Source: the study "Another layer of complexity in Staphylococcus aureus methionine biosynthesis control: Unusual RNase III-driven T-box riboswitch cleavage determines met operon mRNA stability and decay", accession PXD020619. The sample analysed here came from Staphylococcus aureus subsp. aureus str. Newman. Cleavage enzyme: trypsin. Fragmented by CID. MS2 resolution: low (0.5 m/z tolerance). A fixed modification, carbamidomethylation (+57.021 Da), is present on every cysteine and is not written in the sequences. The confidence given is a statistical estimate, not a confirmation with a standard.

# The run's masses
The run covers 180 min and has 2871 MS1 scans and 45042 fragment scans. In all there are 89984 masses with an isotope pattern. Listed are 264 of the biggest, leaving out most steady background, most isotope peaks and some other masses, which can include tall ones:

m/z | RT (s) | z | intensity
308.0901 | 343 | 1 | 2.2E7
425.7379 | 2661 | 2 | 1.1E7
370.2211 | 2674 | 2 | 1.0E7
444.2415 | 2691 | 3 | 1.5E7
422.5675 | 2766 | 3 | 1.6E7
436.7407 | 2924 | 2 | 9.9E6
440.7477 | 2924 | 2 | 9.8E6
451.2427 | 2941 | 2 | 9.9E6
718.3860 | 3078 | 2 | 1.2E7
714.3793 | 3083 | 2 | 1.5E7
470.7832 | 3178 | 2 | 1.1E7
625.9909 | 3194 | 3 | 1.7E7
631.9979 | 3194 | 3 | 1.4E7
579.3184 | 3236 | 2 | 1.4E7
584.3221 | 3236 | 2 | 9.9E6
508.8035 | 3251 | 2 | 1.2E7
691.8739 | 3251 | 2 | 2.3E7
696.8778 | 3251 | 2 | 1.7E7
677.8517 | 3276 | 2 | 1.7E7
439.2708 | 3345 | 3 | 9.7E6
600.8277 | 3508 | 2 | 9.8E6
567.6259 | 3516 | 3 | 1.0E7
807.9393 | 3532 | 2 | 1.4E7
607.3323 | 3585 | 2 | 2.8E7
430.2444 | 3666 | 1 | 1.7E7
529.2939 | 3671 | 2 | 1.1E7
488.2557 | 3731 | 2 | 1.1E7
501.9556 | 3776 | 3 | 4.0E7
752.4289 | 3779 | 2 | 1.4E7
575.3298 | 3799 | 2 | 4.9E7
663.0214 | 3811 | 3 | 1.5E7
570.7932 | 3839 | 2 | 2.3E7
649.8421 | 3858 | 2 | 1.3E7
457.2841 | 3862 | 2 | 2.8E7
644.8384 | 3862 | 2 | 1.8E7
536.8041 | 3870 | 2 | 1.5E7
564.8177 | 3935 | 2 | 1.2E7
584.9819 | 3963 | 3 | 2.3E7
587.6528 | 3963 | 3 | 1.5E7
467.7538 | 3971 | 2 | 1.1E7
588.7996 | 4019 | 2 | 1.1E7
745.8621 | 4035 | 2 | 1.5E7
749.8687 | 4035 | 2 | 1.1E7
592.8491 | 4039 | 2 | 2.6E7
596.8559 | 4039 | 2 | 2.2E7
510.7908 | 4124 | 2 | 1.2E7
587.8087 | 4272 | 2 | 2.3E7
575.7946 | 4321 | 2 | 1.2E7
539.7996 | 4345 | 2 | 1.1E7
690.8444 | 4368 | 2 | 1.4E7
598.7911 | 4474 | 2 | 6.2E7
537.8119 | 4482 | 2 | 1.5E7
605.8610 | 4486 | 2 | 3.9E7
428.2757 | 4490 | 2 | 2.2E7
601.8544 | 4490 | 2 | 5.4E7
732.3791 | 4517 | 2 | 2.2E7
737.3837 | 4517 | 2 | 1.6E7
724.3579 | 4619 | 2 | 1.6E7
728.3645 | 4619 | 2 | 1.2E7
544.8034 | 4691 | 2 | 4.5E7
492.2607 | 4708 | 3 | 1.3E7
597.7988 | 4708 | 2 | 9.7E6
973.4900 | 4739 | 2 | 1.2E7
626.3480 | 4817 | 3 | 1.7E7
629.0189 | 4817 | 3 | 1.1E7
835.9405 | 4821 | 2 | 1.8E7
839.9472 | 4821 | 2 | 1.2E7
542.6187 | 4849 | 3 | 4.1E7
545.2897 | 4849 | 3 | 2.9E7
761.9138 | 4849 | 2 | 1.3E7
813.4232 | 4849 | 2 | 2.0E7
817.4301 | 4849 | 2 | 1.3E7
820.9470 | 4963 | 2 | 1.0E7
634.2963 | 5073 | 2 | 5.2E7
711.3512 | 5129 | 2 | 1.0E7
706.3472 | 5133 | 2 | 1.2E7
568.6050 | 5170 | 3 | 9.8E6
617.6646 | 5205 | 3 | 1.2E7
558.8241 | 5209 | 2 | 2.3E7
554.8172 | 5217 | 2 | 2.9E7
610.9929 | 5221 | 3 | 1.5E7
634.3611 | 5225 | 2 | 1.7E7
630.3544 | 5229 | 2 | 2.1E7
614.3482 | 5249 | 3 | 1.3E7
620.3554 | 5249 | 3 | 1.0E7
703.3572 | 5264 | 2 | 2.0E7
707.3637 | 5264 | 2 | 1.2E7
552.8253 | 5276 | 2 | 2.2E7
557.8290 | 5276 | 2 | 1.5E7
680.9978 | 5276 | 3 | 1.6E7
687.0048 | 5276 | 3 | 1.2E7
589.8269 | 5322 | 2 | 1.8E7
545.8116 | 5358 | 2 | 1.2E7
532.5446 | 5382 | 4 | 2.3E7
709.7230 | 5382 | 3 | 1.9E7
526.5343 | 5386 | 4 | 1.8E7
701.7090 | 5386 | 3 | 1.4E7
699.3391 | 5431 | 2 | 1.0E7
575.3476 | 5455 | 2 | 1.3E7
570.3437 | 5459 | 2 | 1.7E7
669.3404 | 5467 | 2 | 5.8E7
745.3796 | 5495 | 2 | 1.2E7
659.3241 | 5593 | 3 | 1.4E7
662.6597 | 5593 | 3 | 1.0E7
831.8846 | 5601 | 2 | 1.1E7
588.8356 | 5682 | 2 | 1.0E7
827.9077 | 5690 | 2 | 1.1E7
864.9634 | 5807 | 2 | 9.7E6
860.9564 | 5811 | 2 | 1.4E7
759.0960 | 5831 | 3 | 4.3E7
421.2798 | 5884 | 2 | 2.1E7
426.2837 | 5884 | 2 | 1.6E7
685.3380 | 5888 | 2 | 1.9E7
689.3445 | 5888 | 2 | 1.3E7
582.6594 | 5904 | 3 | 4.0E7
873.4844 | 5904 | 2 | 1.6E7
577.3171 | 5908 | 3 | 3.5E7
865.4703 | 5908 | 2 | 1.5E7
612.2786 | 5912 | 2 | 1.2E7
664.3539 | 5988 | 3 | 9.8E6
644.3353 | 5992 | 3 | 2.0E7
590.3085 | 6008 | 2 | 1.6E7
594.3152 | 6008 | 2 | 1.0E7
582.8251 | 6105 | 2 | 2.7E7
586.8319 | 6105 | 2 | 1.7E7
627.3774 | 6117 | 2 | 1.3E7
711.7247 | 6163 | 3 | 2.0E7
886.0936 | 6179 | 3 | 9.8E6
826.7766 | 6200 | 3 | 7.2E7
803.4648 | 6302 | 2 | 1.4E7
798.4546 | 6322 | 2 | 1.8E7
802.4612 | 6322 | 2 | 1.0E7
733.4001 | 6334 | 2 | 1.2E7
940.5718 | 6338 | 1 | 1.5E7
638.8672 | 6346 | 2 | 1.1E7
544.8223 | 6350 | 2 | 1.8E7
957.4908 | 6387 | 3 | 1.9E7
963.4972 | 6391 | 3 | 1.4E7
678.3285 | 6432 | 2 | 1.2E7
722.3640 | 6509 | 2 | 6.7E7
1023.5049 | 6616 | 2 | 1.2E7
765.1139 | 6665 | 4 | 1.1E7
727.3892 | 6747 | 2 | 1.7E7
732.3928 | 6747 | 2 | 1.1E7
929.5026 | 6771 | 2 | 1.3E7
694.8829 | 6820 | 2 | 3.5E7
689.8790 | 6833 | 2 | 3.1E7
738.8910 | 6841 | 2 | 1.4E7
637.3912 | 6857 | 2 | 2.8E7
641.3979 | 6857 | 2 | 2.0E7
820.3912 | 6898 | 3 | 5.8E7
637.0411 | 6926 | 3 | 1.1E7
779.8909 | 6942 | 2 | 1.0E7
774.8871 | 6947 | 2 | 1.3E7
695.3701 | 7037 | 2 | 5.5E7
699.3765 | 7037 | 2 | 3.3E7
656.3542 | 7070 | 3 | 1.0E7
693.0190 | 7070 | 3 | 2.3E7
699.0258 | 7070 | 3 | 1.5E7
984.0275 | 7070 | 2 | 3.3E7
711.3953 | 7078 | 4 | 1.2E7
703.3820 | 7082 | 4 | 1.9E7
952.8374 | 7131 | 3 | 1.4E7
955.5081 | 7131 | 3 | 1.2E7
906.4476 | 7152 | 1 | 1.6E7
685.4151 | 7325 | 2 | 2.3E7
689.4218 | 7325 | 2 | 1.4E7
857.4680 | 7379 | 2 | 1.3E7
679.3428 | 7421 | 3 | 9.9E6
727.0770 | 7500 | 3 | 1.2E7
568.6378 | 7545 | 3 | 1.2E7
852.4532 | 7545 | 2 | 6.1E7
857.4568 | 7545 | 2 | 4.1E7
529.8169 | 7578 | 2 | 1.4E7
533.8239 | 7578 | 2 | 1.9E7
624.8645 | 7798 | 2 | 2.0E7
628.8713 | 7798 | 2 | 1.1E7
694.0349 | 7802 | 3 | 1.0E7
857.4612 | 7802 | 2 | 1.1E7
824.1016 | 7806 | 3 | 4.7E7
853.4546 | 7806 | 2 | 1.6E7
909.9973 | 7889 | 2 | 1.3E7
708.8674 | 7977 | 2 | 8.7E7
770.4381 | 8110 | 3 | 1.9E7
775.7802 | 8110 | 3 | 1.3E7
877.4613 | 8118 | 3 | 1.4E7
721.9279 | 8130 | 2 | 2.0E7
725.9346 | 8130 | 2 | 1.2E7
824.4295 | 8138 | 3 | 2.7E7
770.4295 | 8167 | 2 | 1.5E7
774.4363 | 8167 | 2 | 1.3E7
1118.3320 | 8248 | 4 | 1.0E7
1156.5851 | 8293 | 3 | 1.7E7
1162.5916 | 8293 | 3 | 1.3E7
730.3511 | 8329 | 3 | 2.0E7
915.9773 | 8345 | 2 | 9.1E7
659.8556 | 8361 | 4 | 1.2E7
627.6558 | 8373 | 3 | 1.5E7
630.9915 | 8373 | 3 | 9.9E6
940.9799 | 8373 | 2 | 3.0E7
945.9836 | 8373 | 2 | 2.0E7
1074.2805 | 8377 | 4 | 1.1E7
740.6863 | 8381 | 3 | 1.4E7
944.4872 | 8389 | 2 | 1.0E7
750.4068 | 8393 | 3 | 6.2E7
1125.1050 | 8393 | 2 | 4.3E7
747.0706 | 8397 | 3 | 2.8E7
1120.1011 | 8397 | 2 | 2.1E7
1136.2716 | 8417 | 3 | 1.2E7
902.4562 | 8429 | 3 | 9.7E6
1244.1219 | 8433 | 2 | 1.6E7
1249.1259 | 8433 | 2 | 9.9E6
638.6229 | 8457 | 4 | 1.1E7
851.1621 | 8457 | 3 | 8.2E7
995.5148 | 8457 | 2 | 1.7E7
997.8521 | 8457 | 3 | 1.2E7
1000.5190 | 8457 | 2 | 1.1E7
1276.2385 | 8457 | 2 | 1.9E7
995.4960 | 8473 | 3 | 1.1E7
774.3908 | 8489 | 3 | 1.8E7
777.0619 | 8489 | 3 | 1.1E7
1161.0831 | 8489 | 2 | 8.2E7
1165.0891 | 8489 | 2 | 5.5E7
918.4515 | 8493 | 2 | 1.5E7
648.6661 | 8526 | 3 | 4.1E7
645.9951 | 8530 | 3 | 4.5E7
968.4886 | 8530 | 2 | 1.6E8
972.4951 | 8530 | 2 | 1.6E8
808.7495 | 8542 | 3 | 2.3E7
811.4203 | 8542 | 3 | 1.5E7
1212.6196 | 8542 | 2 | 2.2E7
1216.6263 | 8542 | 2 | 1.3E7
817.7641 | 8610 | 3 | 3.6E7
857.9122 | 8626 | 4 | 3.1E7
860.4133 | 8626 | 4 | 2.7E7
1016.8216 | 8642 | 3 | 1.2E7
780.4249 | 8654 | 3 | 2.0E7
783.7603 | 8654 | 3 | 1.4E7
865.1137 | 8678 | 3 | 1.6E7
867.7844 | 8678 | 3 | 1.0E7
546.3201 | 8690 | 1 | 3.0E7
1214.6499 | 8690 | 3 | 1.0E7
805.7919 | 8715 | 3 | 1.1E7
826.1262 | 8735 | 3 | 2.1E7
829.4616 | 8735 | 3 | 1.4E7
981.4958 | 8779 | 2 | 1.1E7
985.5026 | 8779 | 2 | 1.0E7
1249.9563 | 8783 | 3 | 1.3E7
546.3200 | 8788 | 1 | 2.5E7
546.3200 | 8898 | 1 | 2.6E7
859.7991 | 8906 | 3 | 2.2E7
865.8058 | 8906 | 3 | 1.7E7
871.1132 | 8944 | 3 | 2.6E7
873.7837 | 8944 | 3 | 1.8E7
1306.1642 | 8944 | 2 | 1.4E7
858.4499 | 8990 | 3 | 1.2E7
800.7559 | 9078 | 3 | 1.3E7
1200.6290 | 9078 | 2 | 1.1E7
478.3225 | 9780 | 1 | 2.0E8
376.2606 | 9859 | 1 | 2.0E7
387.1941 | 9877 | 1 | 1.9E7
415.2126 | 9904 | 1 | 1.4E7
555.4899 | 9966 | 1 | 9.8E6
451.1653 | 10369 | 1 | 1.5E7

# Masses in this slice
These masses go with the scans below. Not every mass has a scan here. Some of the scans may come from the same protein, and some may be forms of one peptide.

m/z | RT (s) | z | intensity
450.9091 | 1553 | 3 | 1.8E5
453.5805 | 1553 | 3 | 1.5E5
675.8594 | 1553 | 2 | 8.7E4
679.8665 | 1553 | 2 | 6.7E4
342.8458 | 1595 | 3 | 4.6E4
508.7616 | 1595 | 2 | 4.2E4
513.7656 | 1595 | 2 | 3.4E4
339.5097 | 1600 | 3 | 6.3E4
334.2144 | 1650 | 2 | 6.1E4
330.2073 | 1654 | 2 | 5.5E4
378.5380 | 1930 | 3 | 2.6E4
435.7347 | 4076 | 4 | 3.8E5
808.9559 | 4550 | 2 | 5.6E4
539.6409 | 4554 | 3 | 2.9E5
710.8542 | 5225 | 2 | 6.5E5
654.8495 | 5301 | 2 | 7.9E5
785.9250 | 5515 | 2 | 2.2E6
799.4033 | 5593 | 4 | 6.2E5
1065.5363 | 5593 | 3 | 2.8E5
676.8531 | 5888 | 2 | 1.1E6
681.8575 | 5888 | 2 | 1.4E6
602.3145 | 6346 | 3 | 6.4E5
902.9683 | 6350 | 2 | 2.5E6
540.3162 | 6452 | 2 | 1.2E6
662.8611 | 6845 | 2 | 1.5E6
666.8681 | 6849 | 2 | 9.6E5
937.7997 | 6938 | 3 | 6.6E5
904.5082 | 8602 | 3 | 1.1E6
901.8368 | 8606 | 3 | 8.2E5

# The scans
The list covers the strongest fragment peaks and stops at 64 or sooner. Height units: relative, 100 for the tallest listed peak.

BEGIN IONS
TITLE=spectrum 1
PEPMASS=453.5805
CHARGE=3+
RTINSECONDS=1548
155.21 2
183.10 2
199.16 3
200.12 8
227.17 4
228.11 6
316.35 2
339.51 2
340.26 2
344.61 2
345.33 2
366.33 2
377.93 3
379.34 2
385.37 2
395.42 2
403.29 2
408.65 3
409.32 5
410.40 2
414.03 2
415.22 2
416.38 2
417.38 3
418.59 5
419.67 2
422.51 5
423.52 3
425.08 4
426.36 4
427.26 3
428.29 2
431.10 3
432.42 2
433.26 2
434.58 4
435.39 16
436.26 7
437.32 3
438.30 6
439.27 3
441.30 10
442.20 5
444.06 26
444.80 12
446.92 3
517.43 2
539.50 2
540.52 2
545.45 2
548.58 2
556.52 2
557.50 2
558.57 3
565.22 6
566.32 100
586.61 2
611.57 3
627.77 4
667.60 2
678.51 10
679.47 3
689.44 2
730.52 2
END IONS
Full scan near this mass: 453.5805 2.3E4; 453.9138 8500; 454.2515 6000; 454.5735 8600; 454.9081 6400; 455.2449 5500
Matches:
* NIPQAHQSLTNK(+8.01), fairly high, 95%
Source protein: D-3-phosphoglycerate dehydrogenase (serA, A0A0H3KDB7)
Annotation: 566.32 is y_10++, 228.11 is b_2, 444.80 is y_8-H2O++, 435.39 is b_4-H2O, 200.12 is a_2

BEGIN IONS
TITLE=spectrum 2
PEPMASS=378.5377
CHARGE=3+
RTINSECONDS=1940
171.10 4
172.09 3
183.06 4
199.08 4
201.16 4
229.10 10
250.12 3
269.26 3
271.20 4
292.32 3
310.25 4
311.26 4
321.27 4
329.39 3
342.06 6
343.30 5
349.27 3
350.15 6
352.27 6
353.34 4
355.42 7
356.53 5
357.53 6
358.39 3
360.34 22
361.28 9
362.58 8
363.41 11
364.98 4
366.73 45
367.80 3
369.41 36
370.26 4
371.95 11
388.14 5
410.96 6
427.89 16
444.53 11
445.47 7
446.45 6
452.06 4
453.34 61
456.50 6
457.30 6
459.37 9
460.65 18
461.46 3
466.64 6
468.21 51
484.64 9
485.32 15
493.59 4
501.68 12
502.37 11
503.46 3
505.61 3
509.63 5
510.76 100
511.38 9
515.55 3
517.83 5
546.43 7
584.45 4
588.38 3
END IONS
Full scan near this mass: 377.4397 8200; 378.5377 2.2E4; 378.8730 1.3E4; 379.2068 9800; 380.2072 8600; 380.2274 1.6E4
Matches:
* LDNNMSALKK, high, 99%
Source protein: Acetyltransferase, GNAT family protein (NWMN_2468, A0A0H3KIZ5)
Annotation: 459.37 is y_4, 546.43 is y_5, 453.34 is y_8++, 510.76 is y_9++, 229.10 is b_2, 457.30 is b_4, 588.38 is b_5, 444.53 is y_8-H2O++, 485.32 is b_9-H2O++

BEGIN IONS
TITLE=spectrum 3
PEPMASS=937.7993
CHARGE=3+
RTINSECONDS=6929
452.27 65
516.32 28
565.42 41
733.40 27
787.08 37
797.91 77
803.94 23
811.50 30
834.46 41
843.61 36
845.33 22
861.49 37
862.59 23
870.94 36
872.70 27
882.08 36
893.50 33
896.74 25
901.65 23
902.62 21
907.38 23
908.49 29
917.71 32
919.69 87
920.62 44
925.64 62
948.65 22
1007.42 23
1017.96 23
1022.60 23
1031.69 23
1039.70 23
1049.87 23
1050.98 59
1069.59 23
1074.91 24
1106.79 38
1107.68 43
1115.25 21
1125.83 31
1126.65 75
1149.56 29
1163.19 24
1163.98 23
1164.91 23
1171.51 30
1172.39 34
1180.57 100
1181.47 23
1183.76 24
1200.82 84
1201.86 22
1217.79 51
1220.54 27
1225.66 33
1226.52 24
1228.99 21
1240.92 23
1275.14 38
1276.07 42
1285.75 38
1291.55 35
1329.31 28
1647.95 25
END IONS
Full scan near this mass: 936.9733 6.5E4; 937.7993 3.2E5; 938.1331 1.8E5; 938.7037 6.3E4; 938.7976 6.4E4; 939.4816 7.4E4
Matches:
* QLLQDLGR(+10.01)DPAPEEIGEEMDLPAEK(+8.01), high, 99%
Source protein: RNA polymerase sigma factor SigA (sigA, P0A0I8)
Annotation: 452.27 is y_4, 565.42 is y_5, 811.50 is y_7, 1069.59 is y_9, 1126.65 is y_10, 797.91 is y_14++, 882.08 is y_16++, 1022.60 is y_18++, 1050.98 is y_19++, 1107.68 is y_20++, 1285.75 is y_23++, 1049.87 is b_9, 1217.79 is b_11, 787.08 is b_14++, 843.61 is b_15++, 1180.57 is b_21++, 1329.31 is b_24++, 1031.69 is b_9-H2O, 1115.25 is b_20-H2O++, 1228.99 is y_22++ or b_22++

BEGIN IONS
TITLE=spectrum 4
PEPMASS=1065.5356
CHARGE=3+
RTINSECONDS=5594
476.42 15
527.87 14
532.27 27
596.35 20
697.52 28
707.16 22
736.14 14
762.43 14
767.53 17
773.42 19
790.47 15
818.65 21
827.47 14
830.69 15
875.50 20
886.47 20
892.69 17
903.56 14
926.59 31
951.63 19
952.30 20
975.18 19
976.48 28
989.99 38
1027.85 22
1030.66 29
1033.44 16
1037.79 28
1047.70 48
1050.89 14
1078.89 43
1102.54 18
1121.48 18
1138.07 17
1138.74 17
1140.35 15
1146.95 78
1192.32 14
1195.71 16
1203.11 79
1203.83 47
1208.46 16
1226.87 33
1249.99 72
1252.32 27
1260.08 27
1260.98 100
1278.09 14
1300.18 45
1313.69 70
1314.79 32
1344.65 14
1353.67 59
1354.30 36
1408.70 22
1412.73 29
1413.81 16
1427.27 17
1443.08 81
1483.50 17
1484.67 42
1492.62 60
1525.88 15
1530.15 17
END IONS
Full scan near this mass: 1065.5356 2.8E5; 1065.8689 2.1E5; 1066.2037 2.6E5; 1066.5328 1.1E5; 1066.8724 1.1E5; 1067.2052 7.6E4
Matches:
* INNFSVDLK(+8.01)PNQYQIVSYHNDTPGMVGK(+8.01), high, 99%
Source protein: D-3-phosphoglycerate dehydrogenase (serA, A0A0H3KDB7)
Annotation: 596.35 is y_6, 697.52 is y_7, 926.59 is y_9, 1226.87 is y_11, 1313.69 is y_12, 1412.73 is y_13, 707.16 is y_13++, 1525.88 is y_14, 827.47 is y_15++, 1078.89 is y_19++, 1146.95 is y_20++, 1203.11 is y_21++, 1260.98 is y_22++, 1353.67 is y_24++, 1427.27 is y_25++, 1484.67 is y_26++, 989.99 is y_26+++, 790.47 is b_7, 903.56 is b_8, 1192.32 is b_20++, 1249.99 is b_21++, 1300.18 is b_22++, 1443.08 is b_25++, 1492.62 is b_26++, 818.65 is y_15-H2O++, 773.42 is b_7-NH3, 1483.50 is b_26-H2O++, 1314.79 is y_12 M+1, 1413.81 is y_13 M+1

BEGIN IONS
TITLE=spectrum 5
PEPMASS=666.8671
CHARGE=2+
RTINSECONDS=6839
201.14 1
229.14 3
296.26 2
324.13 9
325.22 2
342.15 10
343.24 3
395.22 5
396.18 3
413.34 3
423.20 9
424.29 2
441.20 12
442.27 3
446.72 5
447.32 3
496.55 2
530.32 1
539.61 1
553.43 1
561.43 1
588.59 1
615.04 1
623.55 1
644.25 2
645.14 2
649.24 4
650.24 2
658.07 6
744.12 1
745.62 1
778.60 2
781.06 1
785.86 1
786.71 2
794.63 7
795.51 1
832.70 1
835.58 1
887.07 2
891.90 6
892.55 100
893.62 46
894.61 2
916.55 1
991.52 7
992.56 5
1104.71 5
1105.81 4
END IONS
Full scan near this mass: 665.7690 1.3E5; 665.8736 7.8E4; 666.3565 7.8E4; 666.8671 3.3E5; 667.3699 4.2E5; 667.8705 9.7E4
Matches:
* EVLVPWEDLPK(+8.01), medium, 70%
Source protein: Conserved virulence factor B (cvfB, Q99U93), if the peptide is right
Annotation: 892.55 is y_7, 446.72 is y_7++, 991.52 is y_8, 496.55 is y_8++, 1104.71 is y_9, 229.14 is b_2, 342.15 is b_3, 441.20 is b_4, 324.13 is b_3-H2O, 423.20 is b_4-H2O, 413.34 is a_4, 658.07 is p-H2O++, 424.29 is b_4-H2O M+1, 442.27 is b_4 M+1, 893.62 is y_7 M+1, 992.56 is y_8 M+1, 1105.81 is y_9 M+1

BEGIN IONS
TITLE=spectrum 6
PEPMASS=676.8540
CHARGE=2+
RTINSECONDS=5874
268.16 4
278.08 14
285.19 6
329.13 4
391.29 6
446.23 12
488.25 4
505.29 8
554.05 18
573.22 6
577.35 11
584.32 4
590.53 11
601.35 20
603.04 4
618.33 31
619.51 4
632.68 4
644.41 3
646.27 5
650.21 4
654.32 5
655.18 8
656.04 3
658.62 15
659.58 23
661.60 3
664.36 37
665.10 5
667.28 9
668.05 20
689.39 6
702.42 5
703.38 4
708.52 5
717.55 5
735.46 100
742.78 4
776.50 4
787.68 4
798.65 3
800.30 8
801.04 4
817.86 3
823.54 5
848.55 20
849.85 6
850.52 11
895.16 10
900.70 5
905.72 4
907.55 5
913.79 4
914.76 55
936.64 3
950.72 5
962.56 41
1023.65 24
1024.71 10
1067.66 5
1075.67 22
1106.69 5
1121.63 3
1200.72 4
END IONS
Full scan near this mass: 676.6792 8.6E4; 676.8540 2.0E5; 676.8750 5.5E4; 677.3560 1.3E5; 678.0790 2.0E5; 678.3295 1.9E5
Matches:
* YNINIASMTLGR, high, 99%
Source protein: D-3-phosphoglycerate dehydrogenase (serA, A0A0H3KDB7)
Annotation: 446.23 is y_4, 577.35 is y_5, 664.36 is y_6, 735.46 is y_7, 848.55 is y_8, 962.56 is y_9, 1075.67 is y_10, 278.08 is b_2, 391.29 is b_3, 505.29 is b_4, 618.33 is b_5, 689.39 is b_6, 776.50 is b_7, 907.55 is b_8, 1121.63 is b_10, 488.25 is b_4-NH3, 601.35 is b_5-NH3, 668.05 is p-H2O++, 619.51 is b_5 M+1

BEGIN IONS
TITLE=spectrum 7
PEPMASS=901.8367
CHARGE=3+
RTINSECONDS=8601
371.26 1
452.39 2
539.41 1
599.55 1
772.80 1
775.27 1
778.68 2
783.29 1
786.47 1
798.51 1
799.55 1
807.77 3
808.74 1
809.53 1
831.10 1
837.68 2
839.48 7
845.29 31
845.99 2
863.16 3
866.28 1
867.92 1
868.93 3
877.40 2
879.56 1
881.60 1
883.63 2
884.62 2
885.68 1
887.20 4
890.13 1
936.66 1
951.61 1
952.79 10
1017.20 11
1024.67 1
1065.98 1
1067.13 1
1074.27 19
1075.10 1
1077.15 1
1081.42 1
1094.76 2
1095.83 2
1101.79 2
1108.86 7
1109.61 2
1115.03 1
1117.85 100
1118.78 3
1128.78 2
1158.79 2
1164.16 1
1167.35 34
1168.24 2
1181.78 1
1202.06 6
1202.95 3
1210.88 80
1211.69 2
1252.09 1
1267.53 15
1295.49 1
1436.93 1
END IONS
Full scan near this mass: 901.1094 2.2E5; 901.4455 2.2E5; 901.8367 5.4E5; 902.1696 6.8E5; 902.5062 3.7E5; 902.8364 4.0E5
Matches:
* VAISVSNEIIEILIDGTVTHAVNAPK, high, 99%
Source protein: D-3-phosphoglycerate dehydrogenase (serA, A0A0H3KDB7)
Annotation: 837.68 is y_8, 1094.76 is y_11, 952.79 is y_18++, 1017.20 is y_19++, 1074.27 is y_20++, 1117.85 is y_21++, 1167.35 is y_22++, 1210.88 is y_23++, 807.77 is y_23+++, 1267.53 is y_24++, 845.29 is y_24+++, 868.93 is y_25+++, 887.20 is y_17-H2O++, 1095.83 is y_11 M+1

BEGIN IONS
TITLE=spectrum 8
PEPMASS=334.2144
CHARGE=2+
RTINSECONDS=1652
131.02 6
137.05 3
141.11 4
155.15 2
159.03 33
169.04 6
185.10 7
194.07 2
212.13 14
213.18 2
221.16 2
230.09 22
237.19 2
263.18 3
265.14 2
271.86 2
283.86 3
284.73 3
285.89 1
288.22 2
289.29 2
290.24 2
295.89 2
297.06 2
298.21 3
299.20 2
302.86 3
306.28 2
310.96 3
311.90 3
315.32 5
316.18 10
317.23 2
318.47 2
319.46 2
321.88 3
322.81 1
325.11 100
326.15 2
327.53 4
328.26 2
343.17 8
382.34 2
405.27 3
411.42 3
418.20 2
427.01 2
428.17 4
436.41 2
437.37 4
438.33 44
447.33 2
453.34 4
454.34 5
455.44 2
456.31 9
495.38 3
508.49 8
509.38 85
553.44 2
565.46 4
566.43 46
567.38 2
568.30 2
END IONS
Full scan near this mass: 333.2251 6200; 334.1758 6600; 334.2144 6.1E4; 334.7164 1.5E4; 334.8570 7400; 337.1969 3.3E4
Matches:
* TGALLGK(+8.01), high, 99%
Source protein: D-3-phosphoglycerate dehydrogenase (serA, A0A0H3KDB7)
Annotation: 155.15 is y_1, 438.33 is y_4, 509.38 is y_5, 566.43 is y_6, 159.03 is b_2, 230.09 is b_3, 343.17 is b_4, 456.31 is b_5, 137.05 is y_1-H2O, 141.11 is b_2-H2O, 131.02 is a_2, 212.13 is y_2 or b_3-H2O, 567.38 is y_6 M+1

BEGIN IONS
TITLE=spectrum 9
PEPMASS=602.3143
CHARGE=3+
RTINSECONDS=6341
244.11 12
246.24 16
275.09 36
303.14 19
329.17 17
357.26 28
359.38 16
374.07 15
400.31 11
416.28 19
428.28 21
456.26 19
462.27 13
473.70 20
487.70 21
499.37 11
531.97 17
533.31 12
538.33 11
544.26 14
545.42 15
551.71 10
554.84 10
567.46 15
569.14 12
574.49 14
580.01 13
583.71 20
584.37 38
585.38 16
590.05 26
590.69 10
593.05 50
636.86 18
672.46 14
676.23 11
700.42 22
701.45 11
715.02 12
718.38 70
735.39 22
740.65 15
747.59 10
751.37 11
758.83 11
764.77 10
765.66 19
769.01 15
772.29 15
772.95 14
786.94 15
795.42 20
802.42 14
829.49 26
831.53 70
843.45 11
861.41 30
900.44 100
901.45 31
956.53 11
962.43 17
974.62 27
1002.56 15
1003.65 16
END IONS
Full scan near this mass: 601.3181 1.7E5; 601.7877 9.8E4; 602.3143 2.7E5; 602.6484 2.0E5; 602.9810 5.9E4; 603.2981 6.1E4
Matches:
* SQTTVTENIINAADSLK, high, 99%
Source protein: D-3-phosphoglycerate dehydrogenase (serA, A0A0H3KDB7)
Annotation: 462.27 is y_4, 533.31 is y_5, 718.38 is y_7, 831.53 is y_8, 416.28 is y_8++, 795.42 is y_15++, 861.41 is b_8, 974.62 is b_9, 487.70 is b_9++, 544.26 is b_10++, 636.86 is b_12++, 672.46 is b_13++, 700.42 is y_7-H2O, 400.31 is b_4-H2O, 499.37 is b_5-H2O, 701.45 is y_7-H2O M+1

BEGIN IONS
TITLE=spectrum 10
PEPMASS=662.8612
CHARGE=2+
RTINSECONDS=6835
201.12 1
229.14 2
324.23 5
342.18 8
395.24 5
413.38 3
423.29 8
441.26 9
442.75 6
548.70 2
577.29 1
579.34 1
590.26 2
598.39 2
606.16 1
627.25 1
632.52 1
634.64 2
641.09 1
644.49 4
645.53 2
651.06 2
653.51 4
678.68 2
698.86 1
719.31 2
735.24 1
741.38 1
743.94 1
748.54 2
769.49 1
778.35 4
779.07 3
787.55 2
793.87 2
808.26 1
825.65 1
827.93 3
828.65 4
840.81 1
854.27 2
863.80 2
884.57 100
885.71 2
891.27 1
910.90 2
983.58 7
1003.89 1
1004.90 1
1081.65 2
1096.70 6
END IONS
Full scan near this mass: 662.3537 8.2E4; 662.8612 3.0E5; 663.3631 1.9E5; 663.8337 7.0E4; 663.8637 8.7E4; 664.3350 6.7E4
Matches:
* EVLVPWEDLPK, high, 99%
Source protein: Conserved virulence factor B (cvfB, Q99U93)
Annotation: 884.57 is y_7, 442.75 is y_7++, 983.58 is y_8, 1096.70 is y_9, 342.18 is b_3, 441.26 is b_4, 324.23 is b_3-H2O, 423.29 is b_4-H2O, 413.38 is a_4, 885.71 is y_7 M+1

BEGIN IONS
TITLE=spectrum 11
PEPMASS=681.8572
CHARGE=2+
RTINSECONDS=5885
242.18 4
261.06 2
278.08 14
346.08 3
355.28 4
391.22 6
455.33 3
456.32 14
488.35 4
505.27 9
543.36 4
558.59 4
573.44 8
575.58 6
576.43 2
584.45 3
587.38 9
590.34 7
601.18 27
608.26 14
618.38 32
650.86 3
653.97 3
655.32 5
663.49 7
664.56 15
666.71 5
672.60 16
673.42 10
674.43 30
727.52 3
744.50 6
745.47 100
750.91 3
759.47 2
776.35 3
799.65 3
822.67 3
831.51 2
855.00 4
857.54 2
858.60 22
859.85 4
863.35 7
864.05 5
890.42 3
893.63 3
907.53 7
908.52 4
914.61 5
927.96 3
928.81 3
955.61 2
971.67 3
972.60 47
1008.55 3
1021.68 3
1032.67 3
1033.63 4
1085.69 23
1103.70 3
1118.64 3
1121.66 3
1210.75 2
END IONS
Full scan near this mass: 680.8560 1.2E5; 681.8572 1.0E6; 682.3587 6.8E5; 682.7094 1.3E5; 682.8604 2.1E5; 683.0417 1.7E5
Compared with scan 6, the neutral mass is about 10.01 Da heavier. The peaks in common include scan 6's b_2, b_3, b_4, b_5, b_8 and b_10. Moved by the same mass: scan 6's y_4 to 456.32, y_5 to 587.38, y_6 to 674.43, y_7 to 745.47, y_8 to 858.60.
Matches:
* YNINIASMTLGR(+10.01), high, 99%
Source protein: D-3-phosphoglycerate dehydrogenase (serA, A0A0H3KDB7)
Annotation: 242.18 is y_2, 355.28 is y_3, 456.32 is y_4, 587.38 is y_5, 674.43 is y_6, 745.47 is y_7, 858.60 is y_8, 972.60 is y_9, 1085.69 is y_10, 543.36 is y_10++, 278.08 is b_2, 391.22 is b_3, 505.27 is b_4, 618.38 is b_5, 907.53 is b_8, 1008.55 is b_9, 1121.66 is b_10, 727.52 is y_7-H2O, 955.61 is y_9-NH3, 261.06 is b_2-NH3, 488.35 is b_4-NH3, 759.47 is b_7-NH3, 890.42 is b_8-NH3, 1103.70 is b_10-H2O, 590.34 is a_5, 908.52 is b_8 M+1

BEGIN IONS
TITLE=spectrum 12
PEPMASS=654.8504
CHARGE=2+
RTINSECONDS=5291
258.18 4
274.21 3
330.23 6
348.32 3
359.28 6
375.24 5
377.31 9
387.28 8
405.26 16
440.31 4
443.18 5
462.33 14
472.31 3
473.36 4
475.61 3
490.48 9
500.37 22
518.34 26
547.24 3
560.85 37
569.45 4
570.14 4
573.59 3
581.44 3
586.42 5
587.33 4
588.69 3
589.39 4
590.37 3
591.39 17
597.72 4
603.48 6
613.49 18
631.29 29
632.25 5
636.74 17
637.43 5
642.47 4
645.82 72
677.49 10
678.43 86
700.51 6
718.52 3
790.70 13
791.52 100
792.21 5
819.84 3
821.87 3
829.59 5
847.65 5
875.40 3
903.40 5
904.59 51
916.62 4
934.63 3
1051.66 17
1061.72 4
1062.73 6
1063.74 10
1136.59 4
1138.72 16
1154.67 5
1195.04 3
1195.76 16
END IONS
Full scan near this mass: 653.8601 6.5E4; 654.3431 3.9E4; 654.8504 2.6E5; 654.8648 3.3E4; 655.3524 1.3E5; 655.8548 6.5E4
Matches:
* IGSFLLSESGYK(+8.01), high, 99%
Source protein: Conserved virulence factor B (cvfB, Q99U93)
Annotation: 375.24 is y_3, 462.33 is y_4, 591.39 is y_5, 678.43 is y_6, 791.52 is y_7, 904.59 is y_8, 1051.66 is y_9, 1138.72 is y_10, 1195.76 is y_11, 258.18 is b_3, 405.26 is b_4, 518.34 is b_5, 718.52 is b_7, 847.65 is b_8, 934.63 is b_9, 1154.67 is b_11, 560.85 is y_10-H2O++, 387.28 is b_4-H2O, 500.37 is b_5-H2O, 613.49 is b_6-H2O, 700.51 is b_7-H2O, 829.59 is b_8-H2O, 916.62 is b_9-H2O, 1136.59 is b_11-H2O, 377.31 is a_4, 490.48 is a_5, 603.48 is a_6, 645.82 is p-H2O++

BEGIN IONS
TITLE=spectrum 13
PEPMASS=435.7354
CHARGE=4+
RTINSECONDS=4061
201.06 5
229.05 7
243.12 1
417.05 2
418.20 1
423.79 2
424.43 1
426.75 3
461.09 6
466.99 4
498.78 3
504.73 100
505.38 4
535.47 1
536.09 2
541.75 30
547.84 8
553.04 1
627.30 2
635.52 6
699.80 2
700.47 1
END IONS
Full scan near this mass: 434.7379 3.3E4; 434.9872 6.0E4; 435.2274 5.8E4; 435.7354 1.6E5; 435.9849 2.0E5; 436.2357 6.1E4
Matches:
* VELENGHEILAHVSGK(+8.01), medium, 80%
Source protein: Translation initiation factor IF-1 (infA, A6QJ70), if the peptide is right
Annotation: 635.52 is y_12++, 466.99 is y_13+++, 504.73 is y_14+++, 547.84 is y_15+++, 229.05 is b_2, 201.06 is a_2, 541.75 is y_15-H2O+++ or y_10-NH3++

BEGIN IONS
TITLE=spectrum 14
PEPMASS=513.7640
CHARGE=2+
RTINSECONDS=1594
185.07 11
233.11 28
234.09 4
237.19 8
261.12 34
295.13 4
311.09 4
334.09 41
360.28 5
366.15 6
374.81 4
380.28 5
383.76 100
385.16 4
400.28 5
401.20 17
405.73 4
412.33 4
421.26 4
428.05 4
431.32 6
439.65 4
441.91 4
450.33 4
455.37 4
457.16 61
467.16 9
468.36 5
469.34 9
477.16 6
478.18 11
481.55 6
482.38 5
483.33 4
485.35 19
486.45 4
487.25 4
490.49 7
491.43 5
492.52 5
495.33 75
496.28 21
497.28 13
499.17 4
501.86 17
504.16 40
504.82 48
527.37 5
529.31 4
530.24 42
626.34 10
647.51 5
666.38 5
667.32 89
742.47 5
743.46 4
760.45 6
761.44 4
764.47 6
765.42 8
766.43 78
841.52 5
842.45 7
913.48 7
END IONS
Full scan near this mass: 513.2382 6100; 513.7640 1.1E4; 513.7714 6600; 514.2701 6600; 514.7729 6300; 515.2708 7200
Matches:
* IFVHESER(+10.01), high, 99%
Source protein: Conserved virulence factor B (cvfB, Q99U93)
Annotation: 185.07 is y_1, 401.20 is y_3, 530.24 is y_4, 667.32 is y_5, 334.09 is y_5++, 766.43 is y_6, 383.76 is y_6++, 913.48 is y_7, 457.16 is y_7++, 261.12 is b_2, 360.28 is b_3, 626.34 is b_5, 842.45 is b_7, 233.11 is a_2, 469.34 is a_4, 504.82 is p-H2O++

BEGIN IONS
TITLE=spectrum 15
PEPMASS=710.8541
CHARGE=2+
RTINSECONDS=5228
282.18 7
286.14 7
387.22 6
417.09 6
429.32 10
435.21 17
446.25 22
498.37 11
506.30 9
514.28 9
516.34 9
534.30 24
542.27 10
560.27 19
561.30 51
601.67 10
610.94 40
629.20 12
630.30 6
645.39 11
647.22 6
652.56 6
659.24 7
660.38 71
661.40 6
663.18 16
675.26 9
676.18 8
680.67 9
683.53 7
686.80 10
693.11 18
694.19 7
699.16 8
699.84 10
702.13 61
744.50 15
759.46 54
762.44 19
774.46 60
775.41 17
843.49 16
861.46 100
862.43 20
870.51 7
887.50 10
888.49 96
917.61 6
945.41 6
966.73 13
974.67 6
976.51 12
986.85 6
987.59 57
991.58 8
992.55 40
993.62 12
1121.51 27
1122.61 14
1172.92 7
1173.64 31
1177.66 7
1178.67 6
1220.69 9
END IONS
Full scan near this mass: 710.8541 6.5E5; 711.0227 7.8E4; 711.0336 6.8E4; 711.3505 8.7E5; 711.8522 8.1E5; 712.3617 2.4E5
Matches:
* VTVEMSPYDLTR(+10.01), high, 99%
Source protein: Translation initiation factor IF-1 (infA, A6QJ70)
Annotation: 286.14 is y_2, 514.28 is y_4, 774.46 is y_6, 861.46 is y_7, 992.55 is y_8, 1121.51 is y_9, 561.30 is y_9++, 1220.69 is y_10, 610.94 is y_10++, 429.32 is b_4, 560.27 is b_5, 647.22 is b_6, 744.50 is b_7, 660.38 is y_5-NH3, 843.49 is y_7-H2O, 282.18 is b_3-H2O, 542.27 is b_5-H2O, 702.13 is p-H2O++, 775.41 is y_6 M+1, 862.43 is y_7 M+1, 993.62 is y_8 M+1, 1122.61 is y_9 M+1

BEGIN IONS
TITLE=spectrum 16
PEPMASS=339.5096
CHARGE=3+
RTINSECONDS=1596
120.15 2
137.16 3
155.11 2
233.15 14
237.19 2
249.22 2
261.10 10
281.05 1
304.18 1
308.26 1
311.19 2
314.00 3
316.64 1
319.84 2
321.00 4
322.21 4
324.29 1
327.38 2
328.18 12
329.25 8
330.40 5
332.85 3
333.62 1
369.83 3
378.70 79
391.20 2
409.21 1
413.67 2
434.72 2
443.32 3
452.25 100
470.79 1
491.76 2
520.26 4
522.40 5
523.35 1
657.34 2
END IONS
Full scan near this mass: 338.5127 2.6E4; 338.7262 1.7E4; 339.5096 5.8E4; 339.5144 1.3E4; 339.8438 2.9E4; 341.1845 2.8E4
Against scan 14, this peptide measures about 10.01 Da lighter. The peaks in common include that scan's b_2. Shifted by that mass, divided by the ion's charge: that scan's y_4 to 520.26, y_6++ to 378.70, y_7++ to 452.25.
Matches:
* IFVHESER, high, 99%
Source protein: Conserved virulence factor B (cvfB, Q99U93)
Annotation: 520.26 is y_4, 378.70 is y_6++, 452.25 is y_7++, 261.10 is b_2, 314.00 is b_5++, 369.83 is y_6-H2O++, 443.32 is y_7-H2O++, 233.15 is a_2

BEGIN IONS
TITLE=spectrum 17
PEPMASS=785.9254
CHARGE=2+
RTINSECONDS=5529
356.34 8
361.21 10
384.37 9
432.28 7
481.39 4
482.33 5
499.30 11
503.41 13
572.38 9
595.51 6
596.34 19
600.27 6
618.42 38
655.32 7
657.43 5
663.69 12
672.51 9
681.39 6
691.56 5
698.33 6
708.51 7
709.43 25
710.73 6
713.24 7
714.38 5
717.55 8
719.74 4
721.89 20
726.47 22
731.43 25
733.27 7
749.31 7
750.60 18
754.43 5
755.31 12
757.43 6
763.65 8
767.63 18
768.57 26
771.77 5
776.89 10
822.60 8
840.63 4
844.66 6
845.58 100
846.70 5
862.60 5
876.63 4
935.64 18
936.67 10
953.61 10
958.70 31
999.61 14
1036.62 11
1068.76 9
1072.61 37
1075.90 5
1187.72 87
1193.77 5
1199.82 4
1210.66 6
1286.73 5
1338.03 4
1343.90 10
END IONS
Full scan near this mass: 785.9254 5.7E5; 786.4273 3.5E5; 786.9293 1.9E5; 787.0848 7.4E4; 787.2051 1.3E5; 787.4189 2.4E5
Matches:
* AGVGVDNINIDAATLK, high, 99%
Source protein: D-3-phosphoglycerate dehydrogenase (serA, A0A0H3KDB7)
Annotation: 361.21 is y_3, 432.28 is y_4, 503.41 is y_5, 618.42 is y_6, 731.43 is y_7, 845.58 is y_8, 958.70 is y_9, 1072.61 is y_10, 1187.72 is y_11, 1286.73 is y_12, 1343.90 is y_13, 672.51 is y_13++, 721.89 is y_14++, 750.60 is y_15++, 384.37 is b_5, 499.30 is b_6, 726.47 is b_8, 840.63 is b_9, 953.61 is b_10, 1068.76 is b_11, 1210.66 is b_13, 663.69 is y_13-H2O++, 481.39 is b_6-H2O, 482.33 is b_6-NH3, 595.51 is b_7-H2O, 596.34 is b_7-NH3, 708.51 is b_8-H2O, 709.43 is b_8-NH3, 822.60 is b_9-H2O, 935.64 is b_10-H2O, 1193.77 is b_13-NH3, 356.34 is a_5, 776.89 is p-H2O++, 846.70 is y_8 M+1, 936.67 is b_10-H2O M+1

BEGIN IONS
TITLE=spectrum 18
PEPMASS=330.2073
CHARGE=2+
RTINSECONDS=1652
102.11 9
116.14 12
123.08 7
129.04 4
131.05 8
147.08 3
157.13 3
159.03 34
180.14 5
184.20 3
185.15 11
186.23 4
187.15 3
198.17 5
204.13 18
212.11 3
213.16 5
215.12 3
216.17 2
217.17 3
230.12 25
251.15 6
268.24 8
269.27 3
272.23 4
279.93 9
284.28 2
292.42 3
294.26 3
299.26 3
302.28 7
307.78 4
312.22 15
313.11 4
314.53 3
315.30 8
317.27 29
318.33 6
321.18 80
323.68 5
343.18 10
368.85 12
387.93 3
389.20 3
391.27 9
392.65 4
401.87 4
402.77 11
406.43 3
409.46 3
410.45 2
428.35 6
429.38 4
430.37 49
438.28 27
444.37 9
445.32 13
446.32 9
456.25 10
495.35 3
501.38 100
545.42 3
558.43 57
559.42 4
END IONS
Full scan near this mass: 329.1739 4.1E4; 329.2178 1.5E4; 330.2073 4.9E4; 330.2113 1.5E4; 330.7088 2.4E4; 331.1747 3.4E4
Against scan 8, this peptide measures about 8.01 Da lighter. Shared peaks include that scan's b_2, b_3, b_4 and b_5. Shifted by that mass: scan 8's y_1 to 147.08, y_4 to 430.37, y_5 to 501.38, y_6 to 558.43.
Matches:
* TGALLGK, high, 99%
Source protein: D-3-phosphoglycerate dehydrogenase (serA, A0A0H3KDB7)
Annotation: 147.08 is y_1, 204.13 is y_2, 317.27 is y_3, 430.37 is y_4, 501.38 is y_5, 558.43 is y_6, 279.93 is y_6++, 159.03 is b_2, 230.12 is b_3, 343.18 is b_4, 456.25 is b_5, 299.26 is y_3-H2O, 212.11 is b_3-H2O, 438.28 is b_5-H2O, 495.35 is b_6-H2O, 131.05 is a_2, 321.18 is p-H2O++, 559.42 is y_6 M+1

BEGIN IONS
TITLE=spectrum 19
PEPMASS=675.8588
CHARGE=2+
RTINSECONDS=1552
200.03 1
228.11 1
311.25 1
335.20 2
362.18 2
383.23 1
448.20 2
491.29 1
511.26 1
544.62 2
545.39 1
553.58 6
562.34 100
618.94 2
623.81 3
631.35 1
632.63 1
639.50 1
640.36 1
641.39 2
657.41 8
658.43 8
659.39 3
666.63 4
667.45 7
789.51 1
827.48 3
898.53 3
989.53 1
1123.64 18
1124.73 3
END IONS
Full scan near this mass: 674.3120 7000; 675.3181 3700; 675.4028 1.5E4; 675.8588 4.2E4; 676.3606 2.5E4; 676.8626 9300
Matches:
* NIPQAHQSLTNK, high, 99%
Source protein: D-3-phosphoglycerate dehydrogenase (serA, A0A0H3KDB7)
Annotation: 562.34 is y_5, 827.48 is y_7, 898.53 is y_8, 1123.64 is y_10, 989.53 is b_9, 553.58 is y_10-H2O++, 1124.73 is y_10 M+1

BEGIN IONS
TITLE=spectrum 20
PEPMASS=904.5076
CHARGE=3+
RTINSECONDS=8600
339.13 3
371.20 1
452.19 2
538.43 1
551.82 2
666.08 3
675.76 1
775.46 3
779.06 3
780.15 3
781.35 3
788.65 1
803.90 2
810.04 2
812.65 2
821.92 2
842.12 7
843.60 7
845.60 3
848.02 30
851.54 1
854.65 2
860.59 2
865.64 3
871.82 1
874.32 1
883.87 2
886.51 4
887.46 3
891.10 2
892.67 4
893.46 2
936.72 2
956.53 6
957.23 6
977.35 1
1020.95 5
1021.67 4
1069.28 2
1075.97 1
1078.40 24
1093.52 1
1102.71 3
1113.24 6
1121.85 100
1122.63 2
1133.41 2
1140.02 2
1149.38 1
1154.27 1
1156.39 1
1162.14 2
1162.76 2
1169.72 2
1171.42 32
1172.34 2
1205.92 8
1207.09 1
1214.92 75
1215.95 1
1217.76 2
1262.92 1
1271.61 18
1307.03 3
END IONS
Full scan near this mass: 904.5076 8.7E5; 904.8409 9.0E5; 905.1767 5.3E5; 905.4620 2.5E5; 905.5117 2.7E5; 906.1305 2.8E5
Relative to scan 7, the neutral mass is about 8.01 Da heavier. Shifted by that mass, divided by the ion's charge: scan 7's y_8 to 845.60, y_11 to 1102.71, y_18++ to 956.53, y_20++ to 1078.40, y_21++ to 1121.85.
Matches:
* VAISVSNEIIEILIDGTVTHAVNAPK(+8.01), high, 99%
Source protein: D-3-phosphoglycerate dehydrogenase (serA, A0A0H3KDB7)
Annotation: 845.60 is y_8, 1102.71 is y_11, 1217.76 is y_12, 666.08 is y_13++, 779.06 is y_15++, 843.60 is y_16++, 956.53 is y_18++, 1078.40 is y_20++, 1121.85 is y_21++, 1171.42 is y_22++, 1214.92 is y_23++, 1271.61 is y_24++, 848.02 is y_24+++, 1307.03 is y_25++

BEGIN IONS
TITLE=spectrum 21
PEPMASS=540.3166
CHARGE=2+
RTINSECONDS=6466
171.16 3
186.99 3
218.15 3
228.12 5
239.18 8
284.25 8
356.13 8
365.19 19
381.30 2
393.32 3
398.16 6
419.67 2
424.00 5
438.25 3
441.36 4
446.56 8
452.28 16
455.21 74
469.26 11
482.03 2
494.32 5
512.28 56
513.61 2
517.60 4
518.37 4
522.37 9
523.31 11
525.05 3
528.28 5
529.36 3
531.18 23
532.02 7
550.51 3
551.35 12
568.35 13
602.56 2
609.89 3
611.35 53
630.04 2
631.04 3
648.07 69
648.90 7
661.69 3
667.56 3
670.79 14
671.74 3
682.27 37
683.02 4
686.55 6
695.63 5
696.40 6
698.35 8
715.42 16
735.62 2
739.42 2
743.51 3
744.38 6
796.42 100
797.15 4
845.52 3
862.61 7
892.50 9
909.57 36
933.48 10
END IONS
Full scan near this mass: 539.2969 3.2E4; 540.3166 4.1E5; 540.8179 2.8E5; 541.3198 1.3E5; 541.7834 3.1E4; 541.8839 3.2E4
Matches:
* GLINAVFFAK, high, 99%
Source protein: D-3-phosphoglycerate dehydrogenase (serA, A0A0H3KDB7)
Annotation: 218.15 is y_2, 365.19 is y_3, 512.28 is y_4, 611.35 is y_5, 682.27 is y_6, 796.42 is y_7, 909.57 is y_8, 455.21 is y_8++, 171.16 is b_2, 284.25 is b_3, 398.16 is b_4, 469.26 is b_5, 568.35 is b_6, 715.42 is b_7, 862.61 is b_8, 933.48 is b_9, 494.32 is y_4-H2O, 892.50 is y_8-NH3, 381.30 is b_4-NH3, 452.28 is b_5-NH3, 551.35 is b_6-NH3, 698.35 is b_7-NH3, 845.52 is b_8-NH3, 531.18 is p-H2O++

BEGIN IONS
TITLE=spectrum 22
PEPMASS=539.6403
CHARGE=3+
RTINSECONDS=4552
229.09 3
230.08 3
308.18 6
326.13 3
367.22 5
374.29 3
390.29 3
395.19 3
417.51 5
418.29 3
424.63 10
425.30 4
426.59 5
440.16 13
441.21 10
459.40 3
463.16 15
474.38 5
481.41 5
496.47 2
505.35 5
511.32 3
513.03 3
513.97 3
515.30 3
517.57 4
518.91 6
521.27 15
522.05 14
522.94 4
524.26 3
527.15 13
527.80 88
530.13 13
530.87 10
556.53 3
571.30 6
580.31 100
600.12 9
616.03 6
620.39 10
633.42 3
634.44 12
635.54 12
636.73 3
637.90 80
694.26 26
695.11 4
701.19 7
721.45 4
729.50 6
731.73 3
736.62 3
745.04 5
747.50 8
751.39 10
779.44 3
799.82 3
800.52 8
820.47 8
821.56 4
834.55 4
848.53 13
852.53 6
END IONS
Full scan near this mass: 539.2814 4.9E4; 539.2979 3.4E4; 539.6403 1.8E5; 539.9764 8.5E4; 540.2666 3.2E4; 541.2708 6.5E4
Matches:
* QTIDPTLTLEDVK(+8.01)K(+8.01), high, 99%
Source protein: RNA polymerase sigma factor SigA (sigA, P0A0I8)
Annotation: 390.29 is y_3, 505.35 is y_4, 634.44 is y_5, 747.50 is y_6, 848.53 is y_7, 424.63 is y_7++, 481.41 is y_8++, 580.31 is y_10++, 637.90 is y_11++, 694.26 is y_12++, 745.04 is y_13++, 729.50 is y_6-H2O, 440.16 is b_4-H2O, 751.39 is b_7-H2O

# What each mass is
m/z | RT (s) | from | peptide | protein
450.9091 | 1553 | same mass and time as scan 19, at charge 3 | NIPQAHQSLTNK | serA
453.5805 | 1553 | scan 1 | NIPQAHQSLTNK(+8.01) | serA
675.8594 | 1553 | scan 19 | NIPQAHQSLTNK | serA
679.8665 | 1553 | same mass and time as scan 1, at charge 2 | NIPQAHQSLTNK(+8.01) | serA
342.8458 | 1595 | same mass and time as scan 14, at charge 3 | IFVHESER(+10.01) | cvfB
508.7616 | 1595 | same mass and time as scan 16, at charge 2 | IFVHESER | cvfB
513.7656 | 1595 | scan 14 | IFVHESER(+10.01) | cvfB
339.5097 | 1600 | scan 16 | IFVHESER | cvfB
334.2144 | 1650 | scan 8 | TGALLGK(+8.01) | serA
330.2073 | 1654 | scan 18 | TGALLGK | serA
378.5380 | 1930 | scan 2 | LDNNMSALKK | Acetyltransferase, GNAT family protein (A0A0H3KIZ5)
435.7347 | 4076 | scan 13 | VELENGHEILAHVSGK(+8.01) (uncertain) | infA, if the peptide is right
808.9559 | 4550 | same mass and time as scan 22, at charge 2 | QTIDPTLTLEDVK(+8.01)K(+8.01) | sigA
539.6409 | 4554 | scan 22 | QTIDPTLTLEDVK(+8.01)K(+8.01) | sigA
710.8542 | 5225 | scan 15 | VTVEMSPYDLTR(+10.01) | infA
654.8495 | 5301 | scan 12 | IGSFLLSESGYK(+8.01) | cvfB
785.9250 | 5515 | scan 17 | AGVGVDNINIDAATLK | serA
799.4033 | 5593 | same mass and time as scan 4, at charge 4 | INNFSVDLK(+8.01)PNQYQIVSYHNDTPGMVGK(+8.01) | serA
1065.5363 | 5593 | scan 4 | INNFSVDLK(+8.01)PNQYQIVSYHNDTPGMVGK(+8.01) | serA
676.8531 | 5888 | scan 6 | YNINIASMTLGR | serA
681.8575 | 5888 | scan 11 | YNINIASMTLGR(+10.01) | serA
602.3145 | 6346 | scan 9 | SQTTVTENIINAADSLK | serA
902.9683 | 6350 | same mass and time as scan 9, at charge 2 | SQTTVTENIINAADSLK | serA
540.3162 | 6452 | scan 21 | GLINAVFFAK | serA
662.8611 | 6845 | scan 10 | EVLVPWEDLPK | cvfB
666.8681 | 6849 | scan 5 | EVLVPWEDLPK(+8.01) (uncertain) | cvfB, if the peptide is right
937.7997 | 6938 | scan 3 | QLLQDLGR(+10.01)DPAPEEIGEEMDLPAEK(+8.01) | sigA
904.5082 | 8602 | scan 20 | VAISVSNEIIEILIDGTVTHAVNAPK(+8.01) | serA
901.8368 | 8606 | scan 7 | VAISVSNEIIEILIDGTVTHAVNAPK | serA

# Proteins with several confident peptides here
- Scans 1, 4, 6, 7, 8, 9, 11, 17, 18, 19, 20 and 21: 8 peptides of D-3-phosphoglycerate dehydrogenase (serA, A0A0H3KDB7). These scans cover residues 53-69, 74-89, 118-129, 213-222, 293-318 and 445-491 of its 534 residues.
- Scans 3 and 22: 2 peptides of RNA polymerase sigma factor SigA (sigA, P0A0I8). These scans cover residues 11-24 and 225-249 of its 368 residues.
- Scans 10, 12, 14 and 16: 3 peptides of Conserved virulence factor B (cvfB, Q99U93). These scans cover residues 101-111 and 172-191 of its 300 residues. Scan 5 may belong here too.